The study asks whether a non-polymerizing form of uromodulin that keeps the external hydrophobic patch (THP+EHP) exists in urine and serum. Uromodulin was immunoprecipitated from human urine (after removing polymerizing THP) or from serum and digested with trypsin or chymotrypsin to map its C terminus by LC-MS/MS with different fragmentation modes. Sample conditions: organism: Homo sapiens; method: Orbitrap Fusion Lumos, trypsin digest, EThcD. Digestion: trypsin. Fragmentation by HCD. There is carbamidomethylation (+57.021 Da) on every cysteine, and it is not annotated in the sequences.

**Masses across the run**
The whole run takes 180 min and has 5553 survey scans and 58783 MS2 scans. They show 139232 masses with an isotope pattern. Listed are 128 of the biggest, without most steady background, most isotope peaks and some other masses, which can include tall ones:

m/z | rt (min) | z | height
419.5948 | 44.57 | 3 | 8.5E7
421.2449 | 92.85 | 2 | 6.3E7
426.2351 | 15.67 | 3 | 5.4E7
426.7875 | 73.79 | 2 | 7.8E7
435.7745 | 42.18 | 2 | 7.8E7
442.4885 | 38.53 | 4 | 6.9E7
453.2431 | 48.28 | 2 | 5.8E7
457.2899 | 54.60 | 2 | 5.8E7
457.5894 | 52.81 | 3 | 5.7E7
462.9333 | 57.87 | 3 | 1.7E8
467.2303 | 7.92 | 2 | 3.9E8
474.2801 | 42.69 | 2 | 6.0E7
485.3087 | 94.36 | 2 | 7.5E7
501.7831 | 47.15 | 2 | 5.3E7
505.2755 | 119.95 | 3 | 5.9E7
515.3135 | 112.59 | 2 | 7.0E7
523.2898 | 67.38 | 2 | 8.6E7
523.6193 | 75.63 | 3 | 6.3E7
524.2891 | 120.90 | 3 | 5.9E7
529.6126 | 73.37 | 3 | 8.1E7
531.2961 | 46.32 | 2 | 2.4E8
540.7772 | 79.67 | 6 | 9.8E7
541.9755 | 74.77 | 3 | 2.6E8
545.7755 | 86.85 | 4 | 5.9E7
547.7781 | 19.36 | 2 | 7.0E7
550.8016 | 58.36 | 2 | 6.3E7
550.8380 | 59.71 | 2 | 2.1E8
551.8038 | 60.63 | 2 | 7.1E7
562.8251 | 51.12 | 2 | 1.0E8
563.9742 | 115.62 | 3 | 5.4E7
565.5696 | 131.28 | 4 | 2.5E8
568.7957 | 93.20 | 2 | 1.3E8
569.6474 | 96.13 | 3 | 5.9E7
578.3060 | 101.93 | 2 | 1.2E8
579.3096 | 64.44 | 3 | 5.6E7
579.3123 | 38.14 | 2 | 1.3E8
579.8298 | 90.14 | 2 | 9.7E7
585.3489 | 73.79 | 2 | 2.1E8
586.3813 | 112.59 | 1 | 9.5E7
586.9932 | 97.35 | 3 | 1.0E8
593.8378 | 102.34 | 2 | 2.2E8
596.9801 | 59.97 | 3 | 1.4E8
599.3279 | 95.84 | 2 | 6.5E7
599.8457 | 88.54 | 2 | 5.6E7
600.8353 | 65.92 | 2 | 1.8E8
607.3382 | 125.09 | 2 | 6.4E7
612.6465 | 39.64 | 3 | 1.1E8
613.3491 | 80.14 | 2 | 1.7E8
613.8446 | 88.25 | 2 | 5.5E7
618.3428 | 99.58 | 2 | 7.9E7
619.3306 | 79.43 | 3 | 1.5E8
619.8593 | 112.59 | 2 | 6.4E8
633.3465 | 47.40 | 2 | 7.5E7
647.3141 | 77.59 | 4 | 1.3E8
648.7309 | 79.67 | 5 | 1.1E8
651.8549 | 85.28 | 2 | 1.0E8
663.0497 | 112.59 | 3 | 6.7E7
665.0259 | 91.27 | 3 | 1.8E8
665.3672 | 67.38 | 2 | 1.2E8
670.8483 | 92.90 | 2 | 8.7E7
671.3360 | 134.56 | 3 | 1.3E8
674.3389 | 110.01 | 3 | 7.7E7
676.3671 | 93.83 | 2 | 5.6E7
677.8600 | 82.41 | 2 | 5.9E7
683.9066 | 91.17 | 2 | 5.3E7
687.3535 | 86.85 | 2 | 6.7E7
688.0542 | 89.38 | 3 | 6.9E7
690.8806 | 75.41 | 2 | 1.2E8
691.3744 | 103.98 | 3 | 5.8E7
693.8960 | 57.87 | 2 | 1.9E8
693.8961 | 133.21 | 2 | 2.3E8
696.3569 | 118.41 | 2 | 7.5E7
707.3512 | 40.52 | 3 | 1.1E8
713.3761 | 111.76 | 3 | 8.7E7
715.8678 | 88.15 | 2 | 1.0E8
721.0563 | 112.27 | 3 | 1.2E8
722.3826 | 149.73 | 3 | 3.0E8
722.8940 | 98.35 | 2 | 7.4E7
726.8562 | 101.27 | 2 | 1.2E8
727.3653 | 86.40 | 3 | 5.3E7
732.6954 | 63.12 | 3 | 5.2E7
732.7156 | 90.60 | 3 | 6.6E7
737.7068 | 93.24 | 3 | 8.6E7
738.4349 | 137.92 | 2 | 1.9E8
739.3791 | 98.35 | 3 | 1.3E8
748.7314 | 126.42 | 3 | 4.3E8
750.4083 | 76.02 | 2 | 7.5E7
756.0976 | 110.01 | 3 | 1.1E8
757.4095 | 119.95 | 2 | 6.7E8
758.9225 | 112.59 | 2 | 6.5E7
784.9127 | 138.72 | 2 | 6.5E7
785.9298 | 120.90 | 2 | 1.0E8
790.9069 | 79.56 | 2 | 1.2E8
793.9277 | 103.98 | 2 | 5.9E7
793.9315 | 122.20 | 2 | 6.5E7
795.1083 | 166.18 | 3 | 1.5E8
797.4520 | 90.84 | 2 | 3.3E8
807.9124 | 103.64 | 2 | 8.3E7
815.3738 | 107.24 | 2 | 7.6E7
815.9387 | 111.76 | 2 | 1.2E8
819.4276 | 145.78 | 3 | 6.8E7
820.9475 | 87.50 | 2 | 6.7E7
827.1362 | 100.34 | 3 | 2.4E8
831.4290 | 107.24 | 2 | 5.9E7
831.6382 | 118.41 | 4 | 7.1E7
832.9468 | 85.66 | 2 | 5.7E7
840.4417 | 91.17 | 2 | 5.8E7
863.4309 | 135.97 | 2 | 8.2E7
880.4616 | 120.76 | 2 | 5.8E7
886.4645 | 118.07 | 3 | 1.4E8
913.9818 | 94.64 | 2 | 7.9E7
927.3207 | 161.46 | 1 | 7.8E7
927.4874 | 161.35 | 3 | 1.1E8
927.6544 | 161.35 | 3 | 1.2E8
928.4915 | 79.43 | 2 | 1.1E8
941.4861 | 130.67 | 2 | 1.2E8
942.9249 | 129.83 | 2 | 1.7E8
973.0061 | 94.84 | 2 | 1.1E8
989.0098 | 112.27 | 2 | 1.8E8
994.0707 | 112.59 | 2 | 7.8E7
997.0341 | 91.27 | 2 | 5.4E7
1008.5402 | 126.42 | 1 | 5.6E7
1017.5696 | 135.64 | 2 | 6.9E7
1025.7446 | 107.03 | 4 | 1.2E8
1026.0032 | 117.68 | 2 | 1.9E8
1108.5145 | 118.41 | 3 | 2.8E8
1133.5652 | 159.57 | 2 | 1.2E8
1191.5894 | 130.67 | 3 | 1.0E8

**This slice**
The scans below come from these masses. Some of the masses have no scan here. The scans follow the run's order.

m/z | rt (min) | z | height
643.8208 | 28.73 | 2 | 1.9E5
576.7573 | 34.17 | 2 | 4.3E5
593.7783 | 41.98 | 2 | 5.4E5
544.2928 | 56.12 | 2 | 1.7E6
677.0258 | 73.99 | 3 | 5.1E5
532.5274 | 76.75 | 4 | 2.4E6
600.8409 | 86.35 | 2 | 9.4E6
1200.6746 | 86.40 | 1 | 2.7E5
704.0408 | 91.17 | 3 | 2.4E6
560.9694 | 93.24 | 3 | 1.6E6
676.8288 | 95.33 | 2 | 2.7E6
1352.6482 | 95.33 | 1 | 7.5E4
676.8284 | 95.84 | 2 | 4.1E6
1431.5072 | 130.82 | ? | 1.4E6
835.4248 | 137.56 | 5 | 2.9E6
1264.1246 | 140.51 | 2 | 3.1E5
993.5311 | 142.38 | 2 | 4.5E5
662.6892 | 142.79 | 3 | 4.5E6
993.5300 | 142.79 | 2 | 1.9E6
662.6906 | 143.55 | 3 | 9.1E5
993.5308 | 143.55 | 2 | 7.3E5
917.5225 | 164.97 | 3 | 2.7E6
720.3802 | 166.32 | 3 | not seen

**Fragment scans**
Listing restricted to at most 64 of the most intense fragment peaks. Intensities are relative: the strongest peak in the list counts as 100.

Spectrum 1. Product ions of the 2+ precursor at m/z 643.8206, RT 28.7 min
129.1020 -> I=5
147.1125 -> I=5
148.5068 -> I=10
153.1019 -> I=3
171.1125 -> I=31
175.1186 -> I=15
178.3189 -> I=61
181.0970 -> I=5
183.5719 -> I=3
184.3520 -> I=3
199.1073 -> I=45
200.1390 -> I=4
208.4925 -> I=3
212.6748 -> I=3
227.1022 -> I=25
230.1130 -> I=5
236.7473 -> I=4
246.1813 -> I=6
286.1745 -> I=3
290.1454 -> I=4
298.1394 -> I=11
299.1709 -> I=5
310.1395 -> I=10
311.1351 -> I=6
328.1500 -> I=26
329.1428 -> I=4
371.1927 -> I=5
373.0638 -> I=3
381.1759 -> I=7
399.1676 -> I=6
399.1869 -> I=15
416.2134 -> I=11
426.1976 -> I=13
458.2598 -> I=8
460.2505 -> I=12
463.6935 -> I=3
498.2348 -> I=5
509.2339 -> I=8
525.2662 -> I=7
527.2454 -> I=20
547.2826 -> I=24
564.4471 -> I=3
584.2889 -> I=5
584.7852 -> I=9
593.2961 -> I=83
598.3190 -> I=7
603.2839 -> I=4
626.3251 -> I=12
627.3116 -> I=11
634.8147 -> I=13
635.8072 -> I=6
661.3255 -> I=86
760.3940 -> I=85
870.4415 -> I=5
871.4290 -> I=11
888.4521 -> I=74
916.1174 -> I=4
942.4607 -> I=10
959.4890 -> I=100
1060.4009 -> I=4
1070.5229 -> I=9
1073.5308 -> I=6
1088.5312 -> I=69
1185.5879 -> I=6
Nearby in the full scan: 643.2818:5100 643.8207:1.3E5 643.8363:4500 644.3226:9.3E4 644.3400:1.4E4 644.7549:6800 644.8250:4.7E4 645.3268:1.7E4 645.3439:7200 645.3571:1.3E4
Peptide: TPEAQVNSGLDR
Confidence in the match: 99%
Assignments:
959.4890,y9
661.3255,y6
760.3940,y7
593.2961,y11(2+)
888.4521,y8
1088.5312,y10
199.1073,b2
171.1125,a2
328.1500,b3
227.1022,internal PE
547.2826,y5
527.2454,b5
175.1186,y1
399.1869,b4
426.1976,internal PEAQ
634.8147,precursor-H2O(2+)
460.2505,y4
298.1394,internal PEA
871.4290,y8-NH3
310.1395,b3-H2O
942.4607,y9-NH3
1070.5229,y10-H2O
584.7852,y11-NH3(2+)
509.2339,b5-H2O
381.1759,b4-H2O
525.2662,internal PEAQV
1185.5879,y11
311.1351,internal EAQ-H2O
870.4415,y8-H2O
584.2889,y11-H2O(2+)
299.1709,internal AQV
371.1927,a4
181.0970,b2-H2O
329.1428,internal EAQ
290.1454,y2

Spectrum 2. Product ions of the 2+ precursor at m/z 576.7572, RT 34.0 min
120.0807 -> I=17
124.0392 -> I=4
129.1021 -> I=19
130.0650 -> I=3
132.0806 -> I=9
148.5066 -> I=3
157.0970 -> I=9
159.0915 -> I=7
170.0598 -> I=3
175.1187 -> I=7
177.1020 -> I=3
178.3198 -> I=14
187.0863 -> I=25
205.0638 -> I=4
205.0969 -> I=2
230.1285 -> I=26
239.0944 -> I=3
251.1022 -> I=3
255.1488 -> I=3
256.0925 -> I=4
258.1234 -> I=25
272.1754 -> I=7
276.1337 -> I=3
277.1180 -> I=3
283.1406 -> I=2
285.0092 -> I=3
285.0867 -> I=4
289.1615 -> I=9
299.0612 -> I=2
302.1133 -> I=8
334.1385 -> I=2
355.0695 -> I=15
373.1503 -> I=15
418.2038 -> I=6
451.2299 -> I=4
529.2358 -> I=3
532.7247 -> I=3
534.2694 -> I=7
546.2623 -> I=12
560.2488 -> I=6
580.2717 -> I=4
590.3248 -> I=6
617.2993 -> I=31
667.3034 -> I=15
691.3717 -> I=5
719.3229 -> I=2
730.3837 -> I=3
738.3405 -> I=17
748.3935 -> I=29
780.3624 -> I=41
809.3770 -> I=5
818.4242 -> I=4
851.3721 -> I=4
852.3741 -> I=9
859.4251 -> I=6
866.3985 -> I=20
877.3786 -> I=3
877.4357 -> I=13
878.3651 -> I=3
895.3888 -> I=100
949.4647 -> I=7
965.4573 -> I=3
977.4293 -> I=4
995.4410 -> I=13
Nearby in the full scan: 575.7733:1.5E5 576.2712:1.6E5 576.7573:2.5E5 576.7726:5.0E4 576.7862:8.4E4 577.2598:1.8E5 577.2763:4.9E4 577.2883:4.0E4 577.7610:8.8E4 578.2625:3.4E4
Peptide: AWDYAQEGGR
Confidence in the match: 99%
Assignments:
895.3888,y8
780.3624,y7
617.2993,y6
230.1285,a2
258.1234,b2
373.1503,b3
546.2623,y5
289.1615,y3
302.1133,internal WD
175.1187,y1
159.0915,W immonium
418.2038,y4
529.2358,y5-NH3
877.3786,y8-H2O
878.3651,y8-NH3
532.7247,y9-NH3(2+)
Another precursor seems to contribute: AGFEGTTNISR (2+, m/z 576.79): b3 276.1337, y5 590.3248, y6 691.3717, y7 748.3935, y8 877.4357

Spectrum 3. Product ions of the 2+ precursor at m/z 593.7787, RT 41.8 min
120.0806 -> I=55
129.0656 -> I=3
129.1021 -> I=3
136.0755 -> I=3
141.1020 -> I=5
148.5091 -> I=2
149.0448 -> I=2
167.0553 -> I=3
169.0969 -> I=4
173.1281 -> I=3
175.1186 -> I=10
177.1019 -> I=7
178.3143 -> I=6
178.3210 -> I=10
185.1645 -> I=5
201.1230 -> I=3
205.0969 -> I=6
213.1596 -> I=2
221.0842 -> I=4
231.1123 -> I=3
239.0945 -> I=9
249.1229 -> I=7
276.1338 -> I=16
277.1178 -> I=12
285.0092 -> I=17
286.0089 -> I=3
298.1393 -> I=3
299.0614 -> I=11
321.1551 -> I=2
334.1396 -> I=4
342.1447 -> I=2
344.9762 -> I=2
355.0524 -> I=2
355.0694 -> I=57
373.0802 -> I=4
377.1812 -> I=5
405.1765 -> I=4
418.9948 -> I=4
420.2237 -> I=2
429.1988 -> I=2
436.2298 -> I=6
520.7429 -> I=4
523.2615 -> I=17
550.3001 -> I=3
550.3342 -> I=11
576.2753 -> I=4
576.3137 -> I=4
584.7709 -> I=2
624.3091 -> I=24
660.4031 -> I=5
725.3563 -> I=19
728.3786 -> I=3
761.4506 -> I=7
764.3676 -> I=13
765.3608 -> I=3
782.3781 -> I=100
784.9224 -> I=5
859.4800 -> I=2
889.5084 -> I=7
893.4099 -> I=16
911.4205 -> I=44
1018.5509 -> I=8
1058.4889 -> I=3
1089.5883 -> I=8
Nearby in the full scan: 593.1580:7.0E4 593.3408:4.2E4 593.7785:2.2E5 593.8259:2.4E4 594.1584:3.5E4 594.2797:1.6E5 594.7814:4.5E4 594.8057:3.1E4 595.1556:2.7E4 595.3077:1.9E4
Peptide: AGFEGTTSFNR
Confidence in the match: 99%
Assignments:
782.3781,y7
120.0806,F immonium
911.4205,y8
624.3091,y5
725.3563,y6
523.2615,y4
276.1338,b3
893.4099,y8-H2O
764.3676,y7-H2O
277.1178,internal FE
175.1186,y1
177.1019,internal GF-CO
249.1229,internal FE-CO
436.2298,y3
205.0969,internal GF
377.1812,a4
334.1396,internal GFE
520.7429,y9-H2O(2+)
405.1765,b4
1058.4889,y9
129.0656,b2
584.7709,precursor-H2O(2+)

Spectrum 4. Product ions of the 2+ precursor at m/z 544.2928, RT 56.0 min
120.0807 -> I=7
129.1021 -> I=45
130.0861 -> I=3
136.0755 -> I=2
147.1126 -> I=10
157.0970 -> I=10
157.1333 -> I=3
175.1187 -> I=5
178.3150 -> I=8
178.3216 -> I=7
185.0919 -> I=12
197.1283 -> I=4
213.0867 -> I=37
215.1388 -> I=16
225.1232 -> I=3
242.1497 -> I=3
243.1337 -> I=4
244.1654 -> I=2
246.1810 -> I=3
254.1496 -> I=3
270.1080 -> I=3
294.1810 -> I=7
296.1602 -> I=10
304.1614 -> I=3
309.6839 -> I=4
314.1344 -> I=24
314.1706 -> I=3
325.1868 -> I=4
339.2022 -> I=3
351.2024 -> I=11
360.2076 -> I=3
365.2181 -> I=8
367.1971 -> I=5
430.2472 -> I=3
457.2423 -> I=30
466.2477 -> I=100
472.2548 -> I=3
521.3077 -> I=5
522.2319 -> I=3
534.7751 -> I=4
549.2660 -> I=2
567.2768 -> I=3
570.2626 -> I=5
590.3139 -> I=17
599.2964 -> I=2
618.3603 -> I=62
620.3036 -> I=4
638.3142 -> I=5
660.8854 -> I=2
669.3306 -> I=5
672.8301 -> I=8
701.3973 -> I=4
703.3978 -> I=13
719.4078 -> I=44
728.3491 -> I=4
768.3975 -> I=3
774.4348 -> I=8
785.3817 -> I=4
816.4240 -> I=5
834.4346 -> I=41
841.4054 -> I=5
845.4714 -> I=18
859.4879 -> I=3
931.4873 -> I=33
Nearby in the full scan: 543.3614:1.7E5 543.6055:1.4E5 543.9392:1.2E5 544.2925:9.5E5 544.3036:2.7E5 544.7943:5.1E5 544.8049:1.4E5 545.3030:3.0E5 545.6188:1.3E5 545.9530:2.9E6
Peptide: GVPDTPGVAFK
Confidence in the match: 99%
Assignments:
466.2477,y9(2+)
618.3603,y6
129.1021,a2
719.4078,y7
834.4346,y8
213.0867,internal PD
931.4873,y9
457.2423,y9-H2O(2+)
314.1344,internal PDT
185.0919,internal PD-CO
351.2024,y7-H2O(2+)
157.0970,b2
147.1126,y1
365.2181,y3
120.0807,F immonium
294.1810,y2
816.4240,y8-H2O
521.3077,y5
197.1283,internal VP
325.1868,internal PGVA
701.3973,y7-H2O
309.6839,y6(2+)
472.2548,internal PGVAF
130.0861,y1-NH3
360.2076,y7(2+)
254.1496,b3
567.2768,b6
549.2660,b6-H2O
Another precursor seems to contribute: EIAALGGDITK (2+, m/z 544.30): b2 243.1337, b3 314.1706, y6 590.3139, y7 703.3978, y8 774.4348, y9 845.4714

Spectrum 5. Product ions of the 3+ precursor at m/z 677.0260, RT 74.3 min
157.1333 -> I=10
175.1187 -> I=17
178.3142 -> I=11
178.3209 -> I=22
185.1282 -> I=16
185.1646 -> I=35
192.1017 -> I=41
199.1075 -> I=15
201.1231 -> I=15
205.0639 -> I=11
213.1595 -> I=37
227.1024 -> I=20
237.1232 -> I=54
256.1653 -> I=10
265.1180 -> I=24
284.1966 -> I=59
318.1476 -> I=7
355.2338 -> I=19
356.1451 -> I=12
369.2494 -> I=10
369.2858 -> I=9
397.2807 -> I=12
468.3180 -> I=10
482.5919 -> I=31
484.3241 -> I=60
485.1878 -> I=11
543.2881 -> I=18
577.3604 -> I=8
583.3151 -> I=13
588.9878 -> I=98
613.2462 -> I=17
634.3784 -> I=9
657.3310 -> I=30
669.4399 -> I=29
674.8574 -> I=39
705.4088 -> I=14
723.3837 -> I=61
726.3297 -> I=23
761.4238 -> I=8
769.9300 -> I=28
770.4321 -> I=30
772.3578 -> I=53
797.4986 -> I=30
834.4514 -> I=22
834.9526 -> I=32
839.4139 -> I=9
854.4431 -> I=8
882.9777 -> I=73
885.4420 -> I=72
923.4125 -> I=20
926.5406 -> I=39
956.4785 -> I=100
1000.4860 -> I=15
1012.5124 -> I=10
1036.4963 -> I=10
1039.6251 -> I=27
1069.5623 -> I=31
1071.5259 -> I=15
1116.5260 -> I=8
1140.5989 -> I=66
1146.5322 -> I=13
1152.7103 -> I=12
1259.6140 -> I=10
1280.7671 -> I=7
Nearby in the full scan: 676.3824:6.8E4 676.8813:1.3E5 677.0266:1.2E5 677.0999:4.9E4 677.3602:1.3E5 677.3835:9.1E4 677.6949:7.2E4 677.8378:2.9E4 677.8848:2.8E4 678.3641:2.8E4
Peptide: YTPEEEQLLEQGKPVIR
Confidence in the match: 99%
Assignments:
588.9878,y15(3+)
882.9777,y15(2+)
484.3241,y4
237.1232,a2
926.5406,y8
834.9526,y14(2+) 13C
797.4986,y7
770.4321,y13(2+) 13C
669.4399,y6
769.9300,y13(2+)
1039.6251,y9
265.1180,b2
726.3297,internal PEEEQL
834.4514,y14(2+)
355.2338,internal QLL
613.2462,internal PEEEQ
175.1187,y1
705.4088,y12(2+)
356.1451,internal PEE
1152.7103,y10
485.1878,internal PEEE
761.4238,y13-NH3(2+)
1280.7671,y11
Another precursor seems to contribute: IVALALDNPEAAR (2+, m/z 676.88): b2 213.1595, b3 284.1966, b4 397.2807, b5 468.3180, y5 543.2881, y6 657.3310, y7 772.3578, y8 885.4420, y9 956.4785, y10 1069.5623, y11 1140.5989

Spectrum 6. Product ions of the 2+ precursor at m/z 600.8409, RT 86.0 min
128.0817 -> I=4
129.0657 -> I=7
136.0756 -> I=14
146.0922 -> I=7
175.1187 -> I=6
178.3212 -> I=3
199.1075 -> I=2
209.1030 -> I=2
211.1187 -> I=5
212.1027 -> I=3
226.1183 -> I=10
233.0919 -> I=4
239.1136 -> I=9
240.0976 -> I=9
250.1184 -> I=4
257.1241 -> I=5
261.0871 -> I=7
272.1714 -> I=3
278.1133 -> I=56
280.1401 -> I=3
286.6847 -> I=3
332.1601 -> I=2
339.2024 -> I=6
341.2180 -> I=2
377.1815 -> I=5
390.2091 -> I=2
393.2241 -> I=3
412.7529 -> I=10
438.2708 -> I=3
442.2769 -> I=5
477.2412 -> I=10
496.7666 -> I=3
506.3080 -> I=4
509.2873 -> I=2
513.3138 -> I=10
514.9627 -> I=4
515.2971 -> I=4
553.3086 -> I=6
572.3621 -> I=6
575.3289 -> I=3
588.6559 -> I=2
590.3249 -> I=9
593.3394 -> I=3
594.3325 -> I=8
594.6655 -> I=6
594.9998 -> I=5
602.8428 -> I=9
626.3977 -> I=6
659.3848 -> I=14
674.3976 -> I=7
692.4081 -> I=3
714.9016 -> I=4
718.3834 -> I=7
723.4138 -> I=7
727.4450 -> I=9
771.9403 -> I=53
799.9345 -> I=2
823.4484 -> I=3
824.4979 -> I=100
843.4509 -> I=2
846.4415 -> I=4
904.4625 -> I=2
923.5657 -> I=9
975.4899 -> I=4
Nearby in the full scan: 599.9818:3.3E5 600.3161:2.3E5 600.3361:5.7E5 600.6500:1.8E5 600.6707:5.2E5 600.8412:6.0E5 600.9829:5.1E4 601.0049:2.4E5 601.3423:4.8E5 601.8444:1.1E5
Peptide: YNVPTIAGLPR
Confidence in the match: 99%
Assignments:
824.4979,y8
278.1133,b2
136.0756,Y immonium
513.3138,y5
412.7529,y8(2+)
727.4450,y7
923.5657,y9
129.0657,internal AG
261.0871,b2-NH3
626.3977,y6
175.1187,y1
339.2024,internal AGLP
442.2769,y4
377.1815,b3
250.1184,a2
272.1714,y2
199.1075,internal PT

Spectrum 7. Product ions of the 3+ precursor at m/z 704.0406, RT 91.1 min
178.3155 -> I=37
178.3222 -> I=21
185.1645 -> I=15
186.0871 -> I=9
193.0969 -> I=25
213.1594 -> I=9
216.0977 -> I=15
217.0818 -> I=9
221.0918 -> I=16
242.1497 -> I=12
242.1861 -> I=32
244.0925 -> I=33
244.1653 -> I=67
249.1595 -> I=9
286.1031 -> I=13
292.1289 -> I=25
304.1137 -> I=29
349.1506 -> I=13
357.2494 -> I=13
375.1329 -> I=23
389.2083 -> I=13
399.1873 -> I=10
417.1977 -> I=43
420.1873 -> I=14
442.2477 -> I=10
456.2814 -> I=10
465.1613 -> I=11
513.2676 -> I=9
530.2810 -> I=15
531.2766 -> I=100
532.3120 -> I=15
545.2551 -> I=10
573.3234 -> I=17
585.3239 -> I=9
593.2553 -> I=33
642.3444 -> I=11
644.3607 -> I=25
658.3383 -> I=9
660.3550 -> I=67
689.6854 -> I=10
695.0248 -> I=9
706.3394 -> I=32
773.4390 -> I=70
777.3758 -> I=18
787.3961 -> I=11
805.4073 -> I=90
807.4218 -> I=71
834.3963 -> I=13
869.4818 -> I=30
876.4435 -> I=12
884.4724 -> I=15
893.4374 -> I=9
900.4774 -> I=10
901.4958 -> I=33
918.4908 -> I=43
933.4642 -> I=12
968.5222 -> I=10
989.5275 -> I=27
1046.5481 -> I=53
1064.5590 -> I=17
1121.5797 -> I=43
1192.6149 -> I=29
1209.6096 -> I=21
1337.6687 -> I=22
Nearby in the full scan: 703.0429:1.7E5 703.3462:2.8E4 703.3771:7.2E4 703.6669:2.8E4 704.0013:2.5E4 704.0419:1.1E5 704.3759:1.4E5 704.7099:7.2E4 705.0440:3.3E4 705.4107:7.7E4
Peptide: VLKDEGYIAGYQISSEIKP
Confidence in the match: 99%
Assignments:
805.4073,b7
773.4390,y7
660.3550,y6
244.1653,y2
1046.5481,b10
1121.5797,y10
918.4908,b8
417.1977,internal ISSE
901.4958,y8
242.1861,internal LK
304.1137,internal SSE
1192.6149,y11
989.5275,b9
292.1289,internal YQ
193.0969,internal GY-CO
1337.6687,b12
1209.6096,b11
1064.5590,y9
573.3234,y5
221.0918,internal GY
884.4724,y8-NH3
185.1645,a2
420.1873,internal AGYQ
357.2494,y3
286.1031,internal SSE-H2O
349.1506,internal GYQ
242.1497,internal QI
465.1613,internal DEGY
642.3444,b6
787.3961,b7-H2O
900.4774,b8-H2O
456.2814,b4
442.2477,y8-H2O(2+)
213.1594,b2
217.0818,internal SE
585.3239,b5

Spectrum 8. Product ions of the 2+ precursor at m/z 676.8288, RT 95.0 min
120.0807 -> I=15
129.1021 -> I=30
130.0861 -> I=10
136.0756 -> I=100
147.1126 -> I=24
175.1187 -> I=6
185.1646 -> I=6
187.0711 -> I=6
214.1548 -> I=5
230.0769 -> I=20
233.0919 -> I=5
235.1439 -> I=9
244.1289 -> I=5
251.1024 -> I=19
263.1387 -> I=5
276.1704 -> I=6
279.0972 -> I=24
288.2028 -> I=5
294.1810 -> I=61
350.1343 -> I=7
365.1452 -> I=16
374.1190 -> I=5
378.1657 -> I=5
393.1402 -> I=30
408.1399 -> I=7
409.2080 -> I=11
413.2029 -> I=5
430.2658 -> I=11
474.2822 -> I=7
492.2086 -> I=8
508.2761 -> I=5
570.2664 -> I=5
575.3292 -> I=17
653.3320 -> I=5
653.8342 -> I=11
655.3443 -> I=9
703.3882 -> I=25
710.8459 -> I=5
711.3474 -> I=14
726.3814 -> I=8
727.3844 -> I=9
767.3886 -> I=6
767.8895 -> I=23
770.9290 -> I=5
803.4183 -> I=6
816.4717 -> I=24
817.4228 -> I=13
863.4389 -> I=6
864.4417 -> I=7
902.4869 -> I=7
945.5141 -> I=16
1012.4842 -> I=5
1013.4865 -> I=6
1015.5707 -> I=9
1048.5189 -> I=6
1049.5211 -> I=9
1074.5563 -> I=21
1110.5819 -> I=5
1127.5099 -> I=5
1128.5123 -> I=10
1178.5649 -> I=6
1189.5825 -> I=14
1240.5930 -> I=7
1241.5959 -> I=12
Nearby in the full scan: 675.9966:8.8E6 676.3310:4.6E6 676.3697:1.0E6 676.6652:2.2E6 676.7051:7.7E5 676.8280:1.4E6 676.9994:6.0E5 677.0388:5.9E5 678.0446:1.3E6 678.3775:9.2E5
Peptide: YDEELQTWLR
Confidence in the match: 99%
Assignments:
136.0756,Y immonium
703.3882,y5
816.4717,y6
279.0972,b2
1074.5563,y8
251.1024,a2
575.3292,y4
945.5141,y7
1189.5825,y9
474.2822,y3
408.1399,b3
175.1187,y1
374.1190,internal DEE
288.2028,y2

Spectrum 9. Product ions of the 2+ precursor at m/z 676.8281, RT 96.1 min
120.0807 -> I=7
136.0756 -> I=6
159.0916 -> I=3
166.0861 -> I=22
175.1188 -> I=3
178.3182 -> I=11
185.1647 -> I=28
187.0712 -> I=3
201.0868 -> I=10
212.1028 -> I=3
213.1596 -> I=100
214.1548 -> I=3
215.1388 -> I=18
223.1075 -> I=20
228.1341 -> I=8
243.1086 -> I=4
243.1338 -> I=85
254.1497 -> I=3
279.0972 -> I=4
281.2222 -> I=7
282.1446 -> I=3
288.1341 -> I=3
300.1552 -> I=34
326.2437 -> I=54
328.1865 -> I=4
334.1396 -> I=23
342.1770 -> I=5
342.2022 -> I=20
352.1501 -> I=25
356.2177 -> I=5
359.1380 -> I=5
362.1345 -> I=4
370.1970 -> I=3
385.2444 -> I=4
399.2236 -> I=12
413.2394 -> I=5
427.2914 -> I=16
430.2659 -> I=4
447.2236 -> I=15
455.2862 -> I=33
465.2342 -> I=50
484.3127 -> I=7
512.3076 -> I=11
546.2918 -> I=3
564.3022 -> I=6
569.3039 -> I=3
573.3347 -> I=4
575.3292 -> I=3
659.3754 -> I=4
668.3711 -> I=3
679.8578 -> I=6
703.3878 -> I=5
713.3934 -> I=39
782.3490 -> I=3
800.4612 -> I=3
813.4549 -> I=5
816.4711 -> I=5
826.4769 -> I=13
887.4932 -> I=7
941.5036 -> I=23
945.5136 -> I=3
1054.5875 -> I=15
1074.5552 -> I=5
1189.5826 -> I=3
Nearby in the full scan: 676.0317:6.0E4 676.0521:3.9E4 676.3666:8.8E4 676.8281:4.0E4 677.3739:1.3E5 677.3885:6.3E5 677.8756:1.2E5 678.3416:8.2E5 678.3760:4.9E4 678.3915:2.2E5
The same precursor as scan 8. Shared peaks include that scan's b2, y1, y4, y5, y6, y7, y8 and y9.
Peptide: YDEELQTWLR
Confidence in the match: 90%
Assignments:
136.0756,Y immonium
703.3878,y5
1074.5552,y8
816.4711,y6
279.0972,b2
159.0916,W immonium
575.3292,y4
175.1188,y1
945.5136,y7
1189.5826,y9
Another precursor seems to contribute: EAVIDLPAGLAER (2+, m/z 677.37): b2 201.0868, b3 300.1552, b4 413.2394, y7 713.3934, y8 826.4769, y9 941.5036, y10 1054.5875

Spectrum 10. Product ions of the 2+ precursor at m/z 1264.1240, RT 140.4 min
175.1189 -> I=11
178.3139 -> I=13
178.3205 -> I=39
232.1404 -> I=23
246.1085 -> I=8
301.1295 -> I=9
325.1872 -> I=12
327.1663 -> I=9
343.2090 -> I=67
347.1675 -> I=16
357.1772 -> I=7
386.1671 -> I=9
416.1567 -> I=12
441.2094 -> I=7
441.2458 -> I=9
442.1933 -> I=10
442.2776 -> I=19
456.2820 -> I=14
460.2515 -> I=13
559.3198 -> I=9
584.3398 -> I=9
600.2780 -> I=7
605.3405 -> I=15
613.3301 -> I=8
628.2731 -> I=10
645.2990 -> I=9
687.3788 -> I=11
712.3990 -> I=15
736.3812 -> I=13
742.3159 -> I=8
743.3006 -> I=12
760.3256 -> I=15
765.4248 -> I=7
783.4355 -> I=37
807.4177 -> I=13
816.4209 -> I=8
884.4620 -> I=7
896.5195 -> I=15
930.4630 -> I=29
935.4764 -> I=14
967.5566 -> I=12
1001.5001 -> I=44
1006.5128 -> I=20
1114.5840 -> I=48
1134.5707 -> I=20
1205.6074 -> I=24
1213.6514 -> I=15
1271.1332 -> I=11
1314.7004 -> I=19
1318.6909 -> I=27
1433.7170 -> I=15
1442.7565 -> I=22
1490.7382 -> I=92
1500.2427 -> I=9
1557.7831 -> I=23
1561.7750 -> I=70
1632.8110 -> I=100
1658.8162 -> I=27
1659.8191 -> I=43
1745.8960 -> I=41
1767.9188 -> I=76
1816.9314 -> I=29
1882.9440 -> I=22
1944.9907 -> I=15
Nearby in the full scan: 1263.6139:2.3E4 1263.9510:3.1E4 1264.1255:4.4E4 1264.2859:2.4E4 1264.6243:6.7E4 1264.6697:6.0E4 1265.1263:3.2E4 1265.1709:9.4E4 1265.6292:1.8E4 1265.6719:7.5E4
Peptide: SGTVNWDPIDQTVLANEQVIDGR
Confidence in the match: 50%
Not ruled out: SGTVNWDPLDQTVLANEQVIDGR (50%)
Mass alone cannot separate the I and L versions.
Assignments under the best match:
1767.9188,y16
1114.5840,y10
1001.5001,y9
930.4630,y8
232.1404,y2
1557.7831,y14
1882.9440,y17
1442.7565,y13
1314.7004,y12
347.1675,y3
760.3256,b7
1213.6514,y11
460.2515,y4
743.3006,b7-NH3
416.1567,internal NWD
687.3788,y6
175.1189,y1
628.2731,b6-NH3
442.1933,b5-NH3
559.3198,y5
645.2990,b6
327.1663,b4-H2O
246.1085,b3
816.4209,y7
742.3159,b7-H2O
441.2094,b5-H2O
884.4620,y16(2+)
357.1772,internal IDQ

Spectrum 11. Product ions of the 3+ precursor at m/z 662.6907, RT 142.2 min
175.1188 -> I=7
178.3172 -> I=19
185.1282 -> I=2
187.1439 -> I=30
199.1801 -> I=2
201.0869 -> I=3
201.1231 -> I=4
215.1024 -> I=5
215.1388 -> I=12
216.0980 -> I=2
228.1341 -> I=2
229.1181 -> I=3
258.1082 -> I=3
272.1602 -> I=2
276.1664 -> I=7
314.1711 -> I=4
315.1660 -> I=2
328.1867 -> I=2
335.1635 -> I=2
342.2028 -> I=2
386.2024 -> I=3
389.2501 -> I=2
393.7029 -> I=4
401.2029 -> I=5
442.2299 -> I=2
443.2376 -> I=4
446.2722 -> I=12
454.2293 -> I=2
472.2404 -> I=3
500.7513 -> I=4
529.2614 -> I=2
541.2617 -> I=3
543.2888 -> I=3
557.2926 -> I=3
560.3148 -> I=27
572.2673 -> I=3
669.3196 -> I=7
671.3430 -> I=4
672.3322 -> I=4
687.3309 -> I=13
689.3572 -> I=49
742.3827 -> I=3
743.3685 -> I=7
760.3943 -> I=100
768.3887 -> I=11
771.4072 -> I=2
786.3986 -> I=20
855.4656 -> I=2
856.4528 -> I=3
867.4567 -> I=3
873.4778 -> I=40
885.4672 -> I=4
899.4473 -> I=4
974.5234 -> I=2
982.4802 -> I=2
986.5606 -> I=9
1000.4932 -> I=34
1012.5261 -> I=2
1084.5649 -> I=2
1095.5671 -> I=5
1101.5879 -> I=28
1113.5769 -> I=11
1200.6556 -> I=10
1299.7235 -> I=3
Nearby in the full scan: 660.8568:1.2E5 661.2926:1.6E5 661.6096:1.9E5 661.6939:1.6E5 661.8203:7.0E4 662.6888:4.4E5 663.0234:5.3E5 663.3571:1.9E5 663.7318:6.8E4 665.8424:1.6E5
Peptide: TLGEASQVVDLLAENGLTR
Confidence in the match: 99%
Assignments:
760.3943,y7
689.3572,y6
873.4778,y8
1000.4932,b10
187.1439,a2
1101.5879,y10
560.3148,y5
786.3986,b8
687.3309,b7
446.2722,y4
215.1388,b2
1113.5769,b11
768.3887,b8-H2O
1200.6556,y11
986.5606,y9
669.3196,b7-H2O
276.1664,y2
743.3685,y7-NH3
175.1188,y1
1095.5671,b11-H2O
215.1024,internal VD
401.2029,b4
671.3430,y6-H2O
201.1231,internal DL-CO
314.1711,internal VVD
672.3322,y6-NH3
885.4672,b9
201.0869,internal EA
229.1181,internal DL
867.4567,b9-H2O
1299.7235,y12
742.3827,y7-H2O
472.2404,b5
258.1082,internal GEA
386.2024,internal ASQV
541.2617,b6-H2O
543.2888,y5-NH3
856.4528,y8-NH3
185.1282,internal LA
228.1341,internal QV
328.1867,internal VDL
442.2299,internal QVVD
454.2293,b5-H2O
1084.5649,y10-NH3
389.2501,y3
272.1602,b3
315.1660,internal SQV
342.2028,internal DLL
216.0980,internal SQ
855.4656,y8-H2O
982.4802,b10-H2O

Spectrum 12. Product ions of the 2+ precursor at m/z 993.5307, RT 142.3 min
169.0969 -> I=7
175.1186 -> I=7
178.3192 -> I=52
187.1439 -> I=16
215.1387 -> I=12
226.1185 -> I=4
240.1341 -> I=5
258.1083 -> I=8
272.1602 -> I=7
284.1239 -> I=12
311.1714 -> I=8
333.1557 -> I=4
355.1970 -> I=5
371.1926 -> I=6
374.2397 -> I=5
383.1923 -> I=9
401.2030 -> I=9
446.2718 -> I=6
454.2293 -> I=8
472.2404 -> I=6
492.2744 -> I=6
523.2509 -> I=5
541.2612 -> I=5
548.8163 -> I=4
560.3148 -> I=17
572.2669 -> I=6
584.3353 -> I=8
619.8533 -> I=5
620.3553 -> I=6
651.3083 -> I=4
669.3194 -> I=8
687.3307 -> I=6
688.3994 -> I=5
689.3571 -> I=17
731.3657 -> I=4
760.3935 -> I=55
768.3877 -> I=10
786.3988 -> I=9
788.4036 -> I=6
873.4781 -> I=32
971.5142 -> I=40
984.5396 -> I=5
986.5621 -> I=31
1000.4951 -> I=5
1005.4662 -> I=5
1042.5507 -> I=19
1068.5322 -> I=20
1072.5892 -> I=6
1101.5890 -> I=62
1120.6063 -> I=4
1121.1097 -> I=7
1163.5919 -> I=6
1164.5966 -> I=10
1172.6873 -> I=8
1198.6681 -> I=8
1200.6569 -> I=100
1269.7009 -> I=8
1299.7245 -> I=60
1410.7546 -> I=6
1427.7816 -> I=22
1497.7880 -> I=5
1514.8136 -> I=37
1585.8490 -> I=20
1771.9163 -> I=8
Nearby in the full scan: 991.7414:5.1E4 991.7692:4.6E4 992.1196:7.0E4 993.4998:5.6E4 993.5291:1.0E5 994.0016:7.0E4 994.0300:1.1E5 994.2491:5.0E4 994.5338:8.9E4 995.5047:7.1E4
Same neutral mass as scan 11, in a different charge state and at about the same time. Shared peaks include that scan's y5, y6, y7, y8, y9, y10, y11 and y12.
Peptide: TLGEASQVVDLLAENGLTR
Confidence in the match: 99%
Assignments:
1200.6569,y11
1101.5890,y10
1299.7245,y12
760.3935,y7
1514.8136,y14
873.4781,y8
986.5621,y9
1427.7816,y13
1585.8490,y15
689.3571,y6
560.3148,y5
187.1439,a2
215.1387,b2
768.3877,b8-H2O
383.1923,b4-H2O
786.3988,b8
401.2030,b4
669.3194,b7-H2O
258.1083,internal GEA
1771.9163,y17
454.2293,b5-H2O
175.1186,y1
272.1602,b3
1410.7546,y13-NH3
687.3307,b7
371.1926,internal LGEA
472.2404,b5
446.2718,y4
1497.7880,y14-NH3
1000.4951,b10
541.2612,b6-H2O

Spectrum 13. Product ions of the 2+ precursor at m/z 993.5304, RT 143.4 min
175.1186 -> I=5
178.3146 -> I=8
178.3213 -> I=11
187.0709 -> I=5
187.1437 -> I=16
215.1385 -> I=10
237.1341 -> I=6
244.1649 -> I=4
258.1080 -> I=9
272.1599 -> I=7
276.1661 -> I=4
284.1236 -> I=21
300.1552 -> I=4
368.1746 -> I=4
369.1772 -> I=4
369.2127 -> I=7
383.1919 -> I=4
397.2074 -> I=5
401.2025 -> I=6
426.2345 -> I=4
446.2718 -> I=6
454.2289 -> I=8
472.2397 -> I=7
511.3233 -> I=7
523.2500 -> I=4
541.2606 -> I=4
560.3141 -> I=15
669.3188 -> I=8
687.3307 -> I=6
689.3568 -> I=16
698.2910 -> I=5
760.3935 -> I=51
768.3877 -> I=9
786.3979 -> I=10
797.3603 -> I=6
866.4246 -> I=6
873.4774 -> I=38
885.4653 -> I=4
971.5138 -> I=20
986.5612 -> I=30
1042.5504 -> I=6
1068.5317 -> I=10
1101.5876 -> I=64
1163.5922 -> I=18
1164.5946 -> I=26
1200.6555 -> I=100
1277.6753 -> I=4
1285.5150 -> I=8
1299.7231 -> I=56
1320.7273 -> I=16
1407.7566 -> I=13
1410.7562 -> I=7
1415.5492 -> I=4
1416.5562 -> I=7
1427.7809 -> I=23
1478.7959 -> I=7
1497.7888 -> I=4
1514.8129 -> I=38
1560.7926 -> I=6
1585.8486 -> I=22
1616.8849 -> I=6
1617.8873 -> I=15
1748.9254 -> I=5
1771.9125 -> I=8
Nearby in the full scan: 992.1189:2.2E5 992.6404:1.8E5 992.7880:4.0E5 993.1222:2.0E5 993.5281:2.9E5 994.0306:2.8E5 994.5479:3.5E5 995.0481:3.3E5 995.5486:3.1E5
Same precursor as scan 12. Shared peaks include scan 12's y9, y10, y11, y12, y13, y14, y15 and y17.
Peptide: TLGEASQVVDLLAENGLTR
Confidence in the match: 99%
Assignments:
1200.6555,y11
1101.5876,y10
1299.7231,y12
760.3935,y7
873.4774,y8
1514.8129,y14
986.5612,y9
1427.7809,y13
1585.8486,y15
689.3568,y6
187.1437,a2
560.3141,y5
215.1385,b2
786.3979,b8
258.1080,internal GEA
768.3877,b8-H2O
669.3188,b7-H2O
454.2289,b5-H2O
1771.9125,y17
272.1599,b3
1410.7562,y13-NH3
472.2397,b5
446.2718,y4
687.3307,b7
401.2025,b4
187.0709,internal GE
175.1186,y1
383.1919,b4-H2O
1497.7888,y14-NH3
276.1661,y2
541.2606,b6-H2O
300.1552,internal LGE
244.1649,a3
885.4653,b9

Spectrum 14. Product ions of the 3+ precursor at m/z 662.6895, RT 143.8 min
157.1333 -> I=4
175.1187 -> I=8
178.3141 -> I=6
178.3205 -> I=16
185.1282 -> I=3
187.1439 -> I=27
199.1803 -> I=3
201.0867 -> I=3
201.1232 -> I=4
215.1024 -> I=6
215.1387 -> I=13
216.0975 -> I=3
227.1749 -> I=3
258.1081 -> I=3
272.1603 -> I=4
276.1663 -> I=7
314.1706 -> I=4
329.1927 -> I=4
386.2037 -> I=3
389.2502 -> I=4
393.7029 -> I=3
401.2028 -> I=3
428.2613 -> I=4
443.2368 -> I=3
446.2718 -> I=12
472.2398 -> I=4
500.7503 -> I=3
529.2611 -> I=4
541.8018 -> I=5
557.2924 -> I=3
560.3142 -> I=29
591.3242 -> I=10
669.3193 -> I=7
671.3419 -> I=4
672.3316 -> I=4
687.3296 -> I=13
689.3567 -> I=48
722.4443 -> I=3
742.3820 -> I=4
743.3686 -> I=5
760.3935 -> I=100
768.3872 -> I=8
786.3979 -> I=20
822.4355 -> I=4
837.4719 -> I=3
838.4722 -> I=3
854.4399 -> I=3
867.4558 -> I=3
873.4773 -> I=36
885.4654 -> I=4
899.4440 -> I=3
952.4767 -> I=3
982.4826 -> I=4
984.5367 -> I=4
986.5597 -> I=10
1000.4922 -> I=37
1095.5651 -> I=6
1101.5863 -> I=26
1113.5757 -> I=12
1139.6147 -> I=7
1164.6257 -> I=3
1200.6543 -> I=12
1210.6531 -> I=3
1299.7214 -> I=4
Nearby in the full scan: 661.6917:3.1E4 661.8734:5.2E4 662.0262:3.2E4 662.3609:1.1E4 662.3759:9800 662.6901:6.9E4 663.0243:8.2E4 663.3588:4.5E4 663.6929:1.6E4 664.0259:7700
Same neutral mass as scan 12, in a different charge state, but 2 min later. The peaks in common include scan 12's y5, y6, y7, y8, y9, y10, y11 and y12.
Peptide: TLGEASQVVDLLAENGLTR
Confidence in the match: 99%
Assignments:
760.3935,y7
689.3567,y6
1000.4922,b10
873.4773,y8
560.3142,y5
187.1439,a2
1101.5863,y10
786.3979,b8
687.3296,b7
215.1387,b2
1113.5757,b11
446.2718,y4
1200.6543,y11
986.5597,y9
175.1187,y1
768.3872,b8-H2O
276.1663,y2
669.3193,b7-H2O
215.1024,internal VD
1095.5651,b11-H2O
743.3686,y7-NH3
742.3820,y7-H2O
472.2398,b5
1299.7214,y12
885.4654,b9
672.3316,y6-NH3
389.2502,y3
671.3419,y6-H2O
314.1706,internal VVD
428.2613,y4-H2O
982.4826,b10-H2O
157.1333,internal LA-CO
272.1603,b3
227.1749,internal LL
867.4558,b9-H2O
386.2037,internal ASQV
401.2028,b4
258.1081,internal GEA
216.0975,internal SQ
185.1282,internal LA
199.1803,internal LL-CO
201.0867,internal EA

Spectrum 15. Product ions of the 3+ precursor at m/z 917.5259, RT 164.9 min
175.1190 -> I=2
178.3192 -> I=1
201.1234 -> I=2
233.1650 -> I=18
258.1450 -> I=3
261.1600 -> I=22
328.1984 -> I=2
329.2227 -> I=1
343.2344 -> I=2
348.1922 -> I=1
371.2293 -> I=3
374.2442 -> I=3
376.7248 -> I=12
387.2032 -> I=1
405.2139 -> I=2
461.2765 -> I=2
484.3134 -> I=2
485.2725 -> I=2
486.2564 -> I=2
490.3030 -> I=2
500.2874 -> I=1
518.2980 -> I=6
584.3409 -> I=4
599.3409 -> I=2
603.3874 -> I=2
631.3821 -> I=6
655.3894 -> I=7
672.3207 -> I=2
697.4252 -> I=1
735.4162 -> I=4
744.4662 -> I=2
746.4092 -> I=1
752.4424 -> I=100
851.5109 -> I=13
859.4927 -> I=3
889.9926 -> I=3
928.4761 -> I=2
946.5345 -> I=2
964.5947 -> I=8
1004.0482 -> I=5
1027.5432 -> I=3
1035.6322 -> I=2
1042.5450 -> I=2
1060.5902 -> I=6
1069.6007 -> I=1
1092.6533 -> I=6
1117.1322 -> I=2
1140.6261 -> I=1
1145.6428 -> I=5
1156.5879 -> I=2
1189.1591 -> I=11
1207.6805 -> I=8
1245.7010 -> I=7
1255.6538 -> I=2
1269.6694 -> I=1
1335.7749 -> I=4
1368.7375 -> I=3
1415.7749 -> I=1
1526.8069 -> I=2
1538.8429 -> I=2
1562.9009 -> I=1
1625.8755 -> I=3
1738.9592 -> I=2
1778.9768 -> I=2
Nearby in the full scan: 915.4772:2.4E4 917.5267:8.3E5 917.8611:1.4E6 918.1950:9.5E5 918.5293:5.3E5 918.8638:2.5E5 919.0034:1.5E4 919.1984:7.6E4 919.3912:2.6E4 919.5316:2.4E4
Peptide: IFISGLLDITDNLKDGALVPPANVVR
Confidence in the match: 90%
Assignments:
752.4424,y7
261.1600,b2
233.1650,a2
851.5109,y8
376.7248,y7(2+)
1189.1591,y23(2+)
1207.6805,y12
964.5947,y9
1245.7010,y24(2+)
655.3894,y6
1092.6533,y11
518.2980,b5
1060.5902,y20(2+)
631.3821,b6
1004.0482,y19(2+)
1145.6428,y22(2+)
1335.7749,y13
735.4162,y7-NH3
859.4927,b8
371.2293,internal ISGL
258.1450,internal ISG
374.2442,b3
889.9926,y17(2+)
405.2139,internal FISG
946.5345,y18(2+)
490.3030,a5
1117.1322,y21(2+)
603.3874,a6
175.1190,y1
1035.6322,y10
201.1234,internal IS
744.4662,b7
461.2765,b4
328.1984,y6(2+)
1778.9768,y17
500.2874,b5-H2O
348.1922,internal FIS
1415.7749,b13
1562.9009,y15

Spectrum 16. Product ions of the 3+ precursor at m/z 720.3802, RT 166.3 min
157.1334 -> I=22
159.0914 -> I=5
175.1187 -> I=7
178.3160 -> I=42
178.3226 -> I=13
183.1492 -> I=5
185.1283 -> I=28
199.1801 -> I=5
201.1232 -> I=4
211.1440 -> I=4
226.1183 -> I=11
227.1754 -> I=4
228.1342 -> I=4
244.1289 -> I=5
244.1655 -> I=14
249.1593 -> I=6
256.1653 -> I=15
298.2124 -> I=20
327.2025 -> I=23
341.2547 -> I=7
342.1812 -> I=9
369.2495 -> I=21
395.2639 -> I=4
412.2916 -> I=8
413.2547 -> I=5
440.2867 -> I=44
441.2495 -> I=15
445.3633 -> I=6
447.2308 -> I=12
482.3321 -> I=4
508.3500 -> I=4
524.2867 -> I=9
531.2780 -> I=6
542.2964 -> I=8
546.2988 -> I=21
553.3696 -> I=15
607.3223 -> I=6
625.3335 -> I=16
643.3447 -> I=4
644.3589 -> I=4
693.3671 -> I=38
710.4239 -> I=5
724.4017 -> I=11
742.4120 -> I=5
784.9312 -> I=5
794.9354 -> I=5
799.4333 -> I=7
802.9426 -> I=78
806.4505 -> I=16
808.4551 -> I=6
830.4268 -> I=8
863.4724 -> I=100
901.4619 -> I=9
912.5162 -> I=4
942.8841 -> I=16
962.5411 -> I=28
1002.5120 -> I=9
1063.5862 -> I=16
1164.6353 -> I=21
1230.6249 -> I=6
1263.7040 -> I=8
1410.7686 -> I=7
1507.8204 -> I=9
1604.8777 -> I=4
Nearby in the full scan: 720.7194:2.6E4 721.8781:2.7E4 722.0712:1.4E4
Peptide: GSVVSSWLLDLTADALATDPK
Confidence in the match: 90%
Assignments:
244.1655,y2
226.1183,b3-H2O
1002.5120,y10
901.4619,y9
830.4268,y8
1230.6249,y12
531.2780,y5
159.0914,W immonium
244.1289,b3
644.3589,y6

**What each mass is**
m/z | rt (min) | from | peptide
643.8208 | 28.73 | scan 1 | TPEAQVNSGLDR
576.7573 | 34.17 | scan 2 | AWDYAQEGGR
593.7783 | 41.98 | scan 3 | AGFEGTTSFNR
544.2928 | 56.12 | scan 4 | GVPDTPGVAFK
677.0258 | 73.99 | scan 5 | YTPEEEQLLEQGKPVIR
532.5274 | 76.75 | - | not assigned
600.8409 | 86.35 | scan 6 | YNVPTIAGLPR
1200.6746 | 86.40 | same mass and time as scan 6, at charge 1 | YNVPTIAGLPR
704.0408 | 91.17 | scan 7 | VLKDEGYIAGYQISSEIKP
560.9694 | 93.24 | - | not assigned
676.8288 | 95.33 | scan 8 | YDEELQTWLR
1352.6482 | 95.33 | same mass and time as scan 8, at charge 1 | YDEELQTWLR
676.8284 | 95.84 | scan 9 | YDEELQTWLR
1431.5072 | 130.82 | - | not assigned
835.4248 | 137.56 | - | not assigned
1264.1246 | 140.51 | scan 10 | SGTVNWDPIDQTVLANEQVIDGR (I or L uncertain)
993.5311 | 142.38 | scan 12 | TLGEASQVVDLLAENGLTR
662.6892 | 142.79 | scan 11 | TLGEASQVVDLLAENGLTR
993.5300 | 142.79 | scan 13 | TLGEASQVVDLLAENGLTR
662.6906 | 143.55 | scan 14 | TLGEASQVVDLLAENGLTR
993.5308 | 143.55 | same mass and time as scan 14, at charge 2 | TLGEASQVVDLLAENGLTR
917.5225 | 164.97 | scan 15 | IFISGLLDITDNLKDGALVPPANVVR
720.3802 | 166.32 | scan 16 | GSVVSSWLLDLTADALATDPK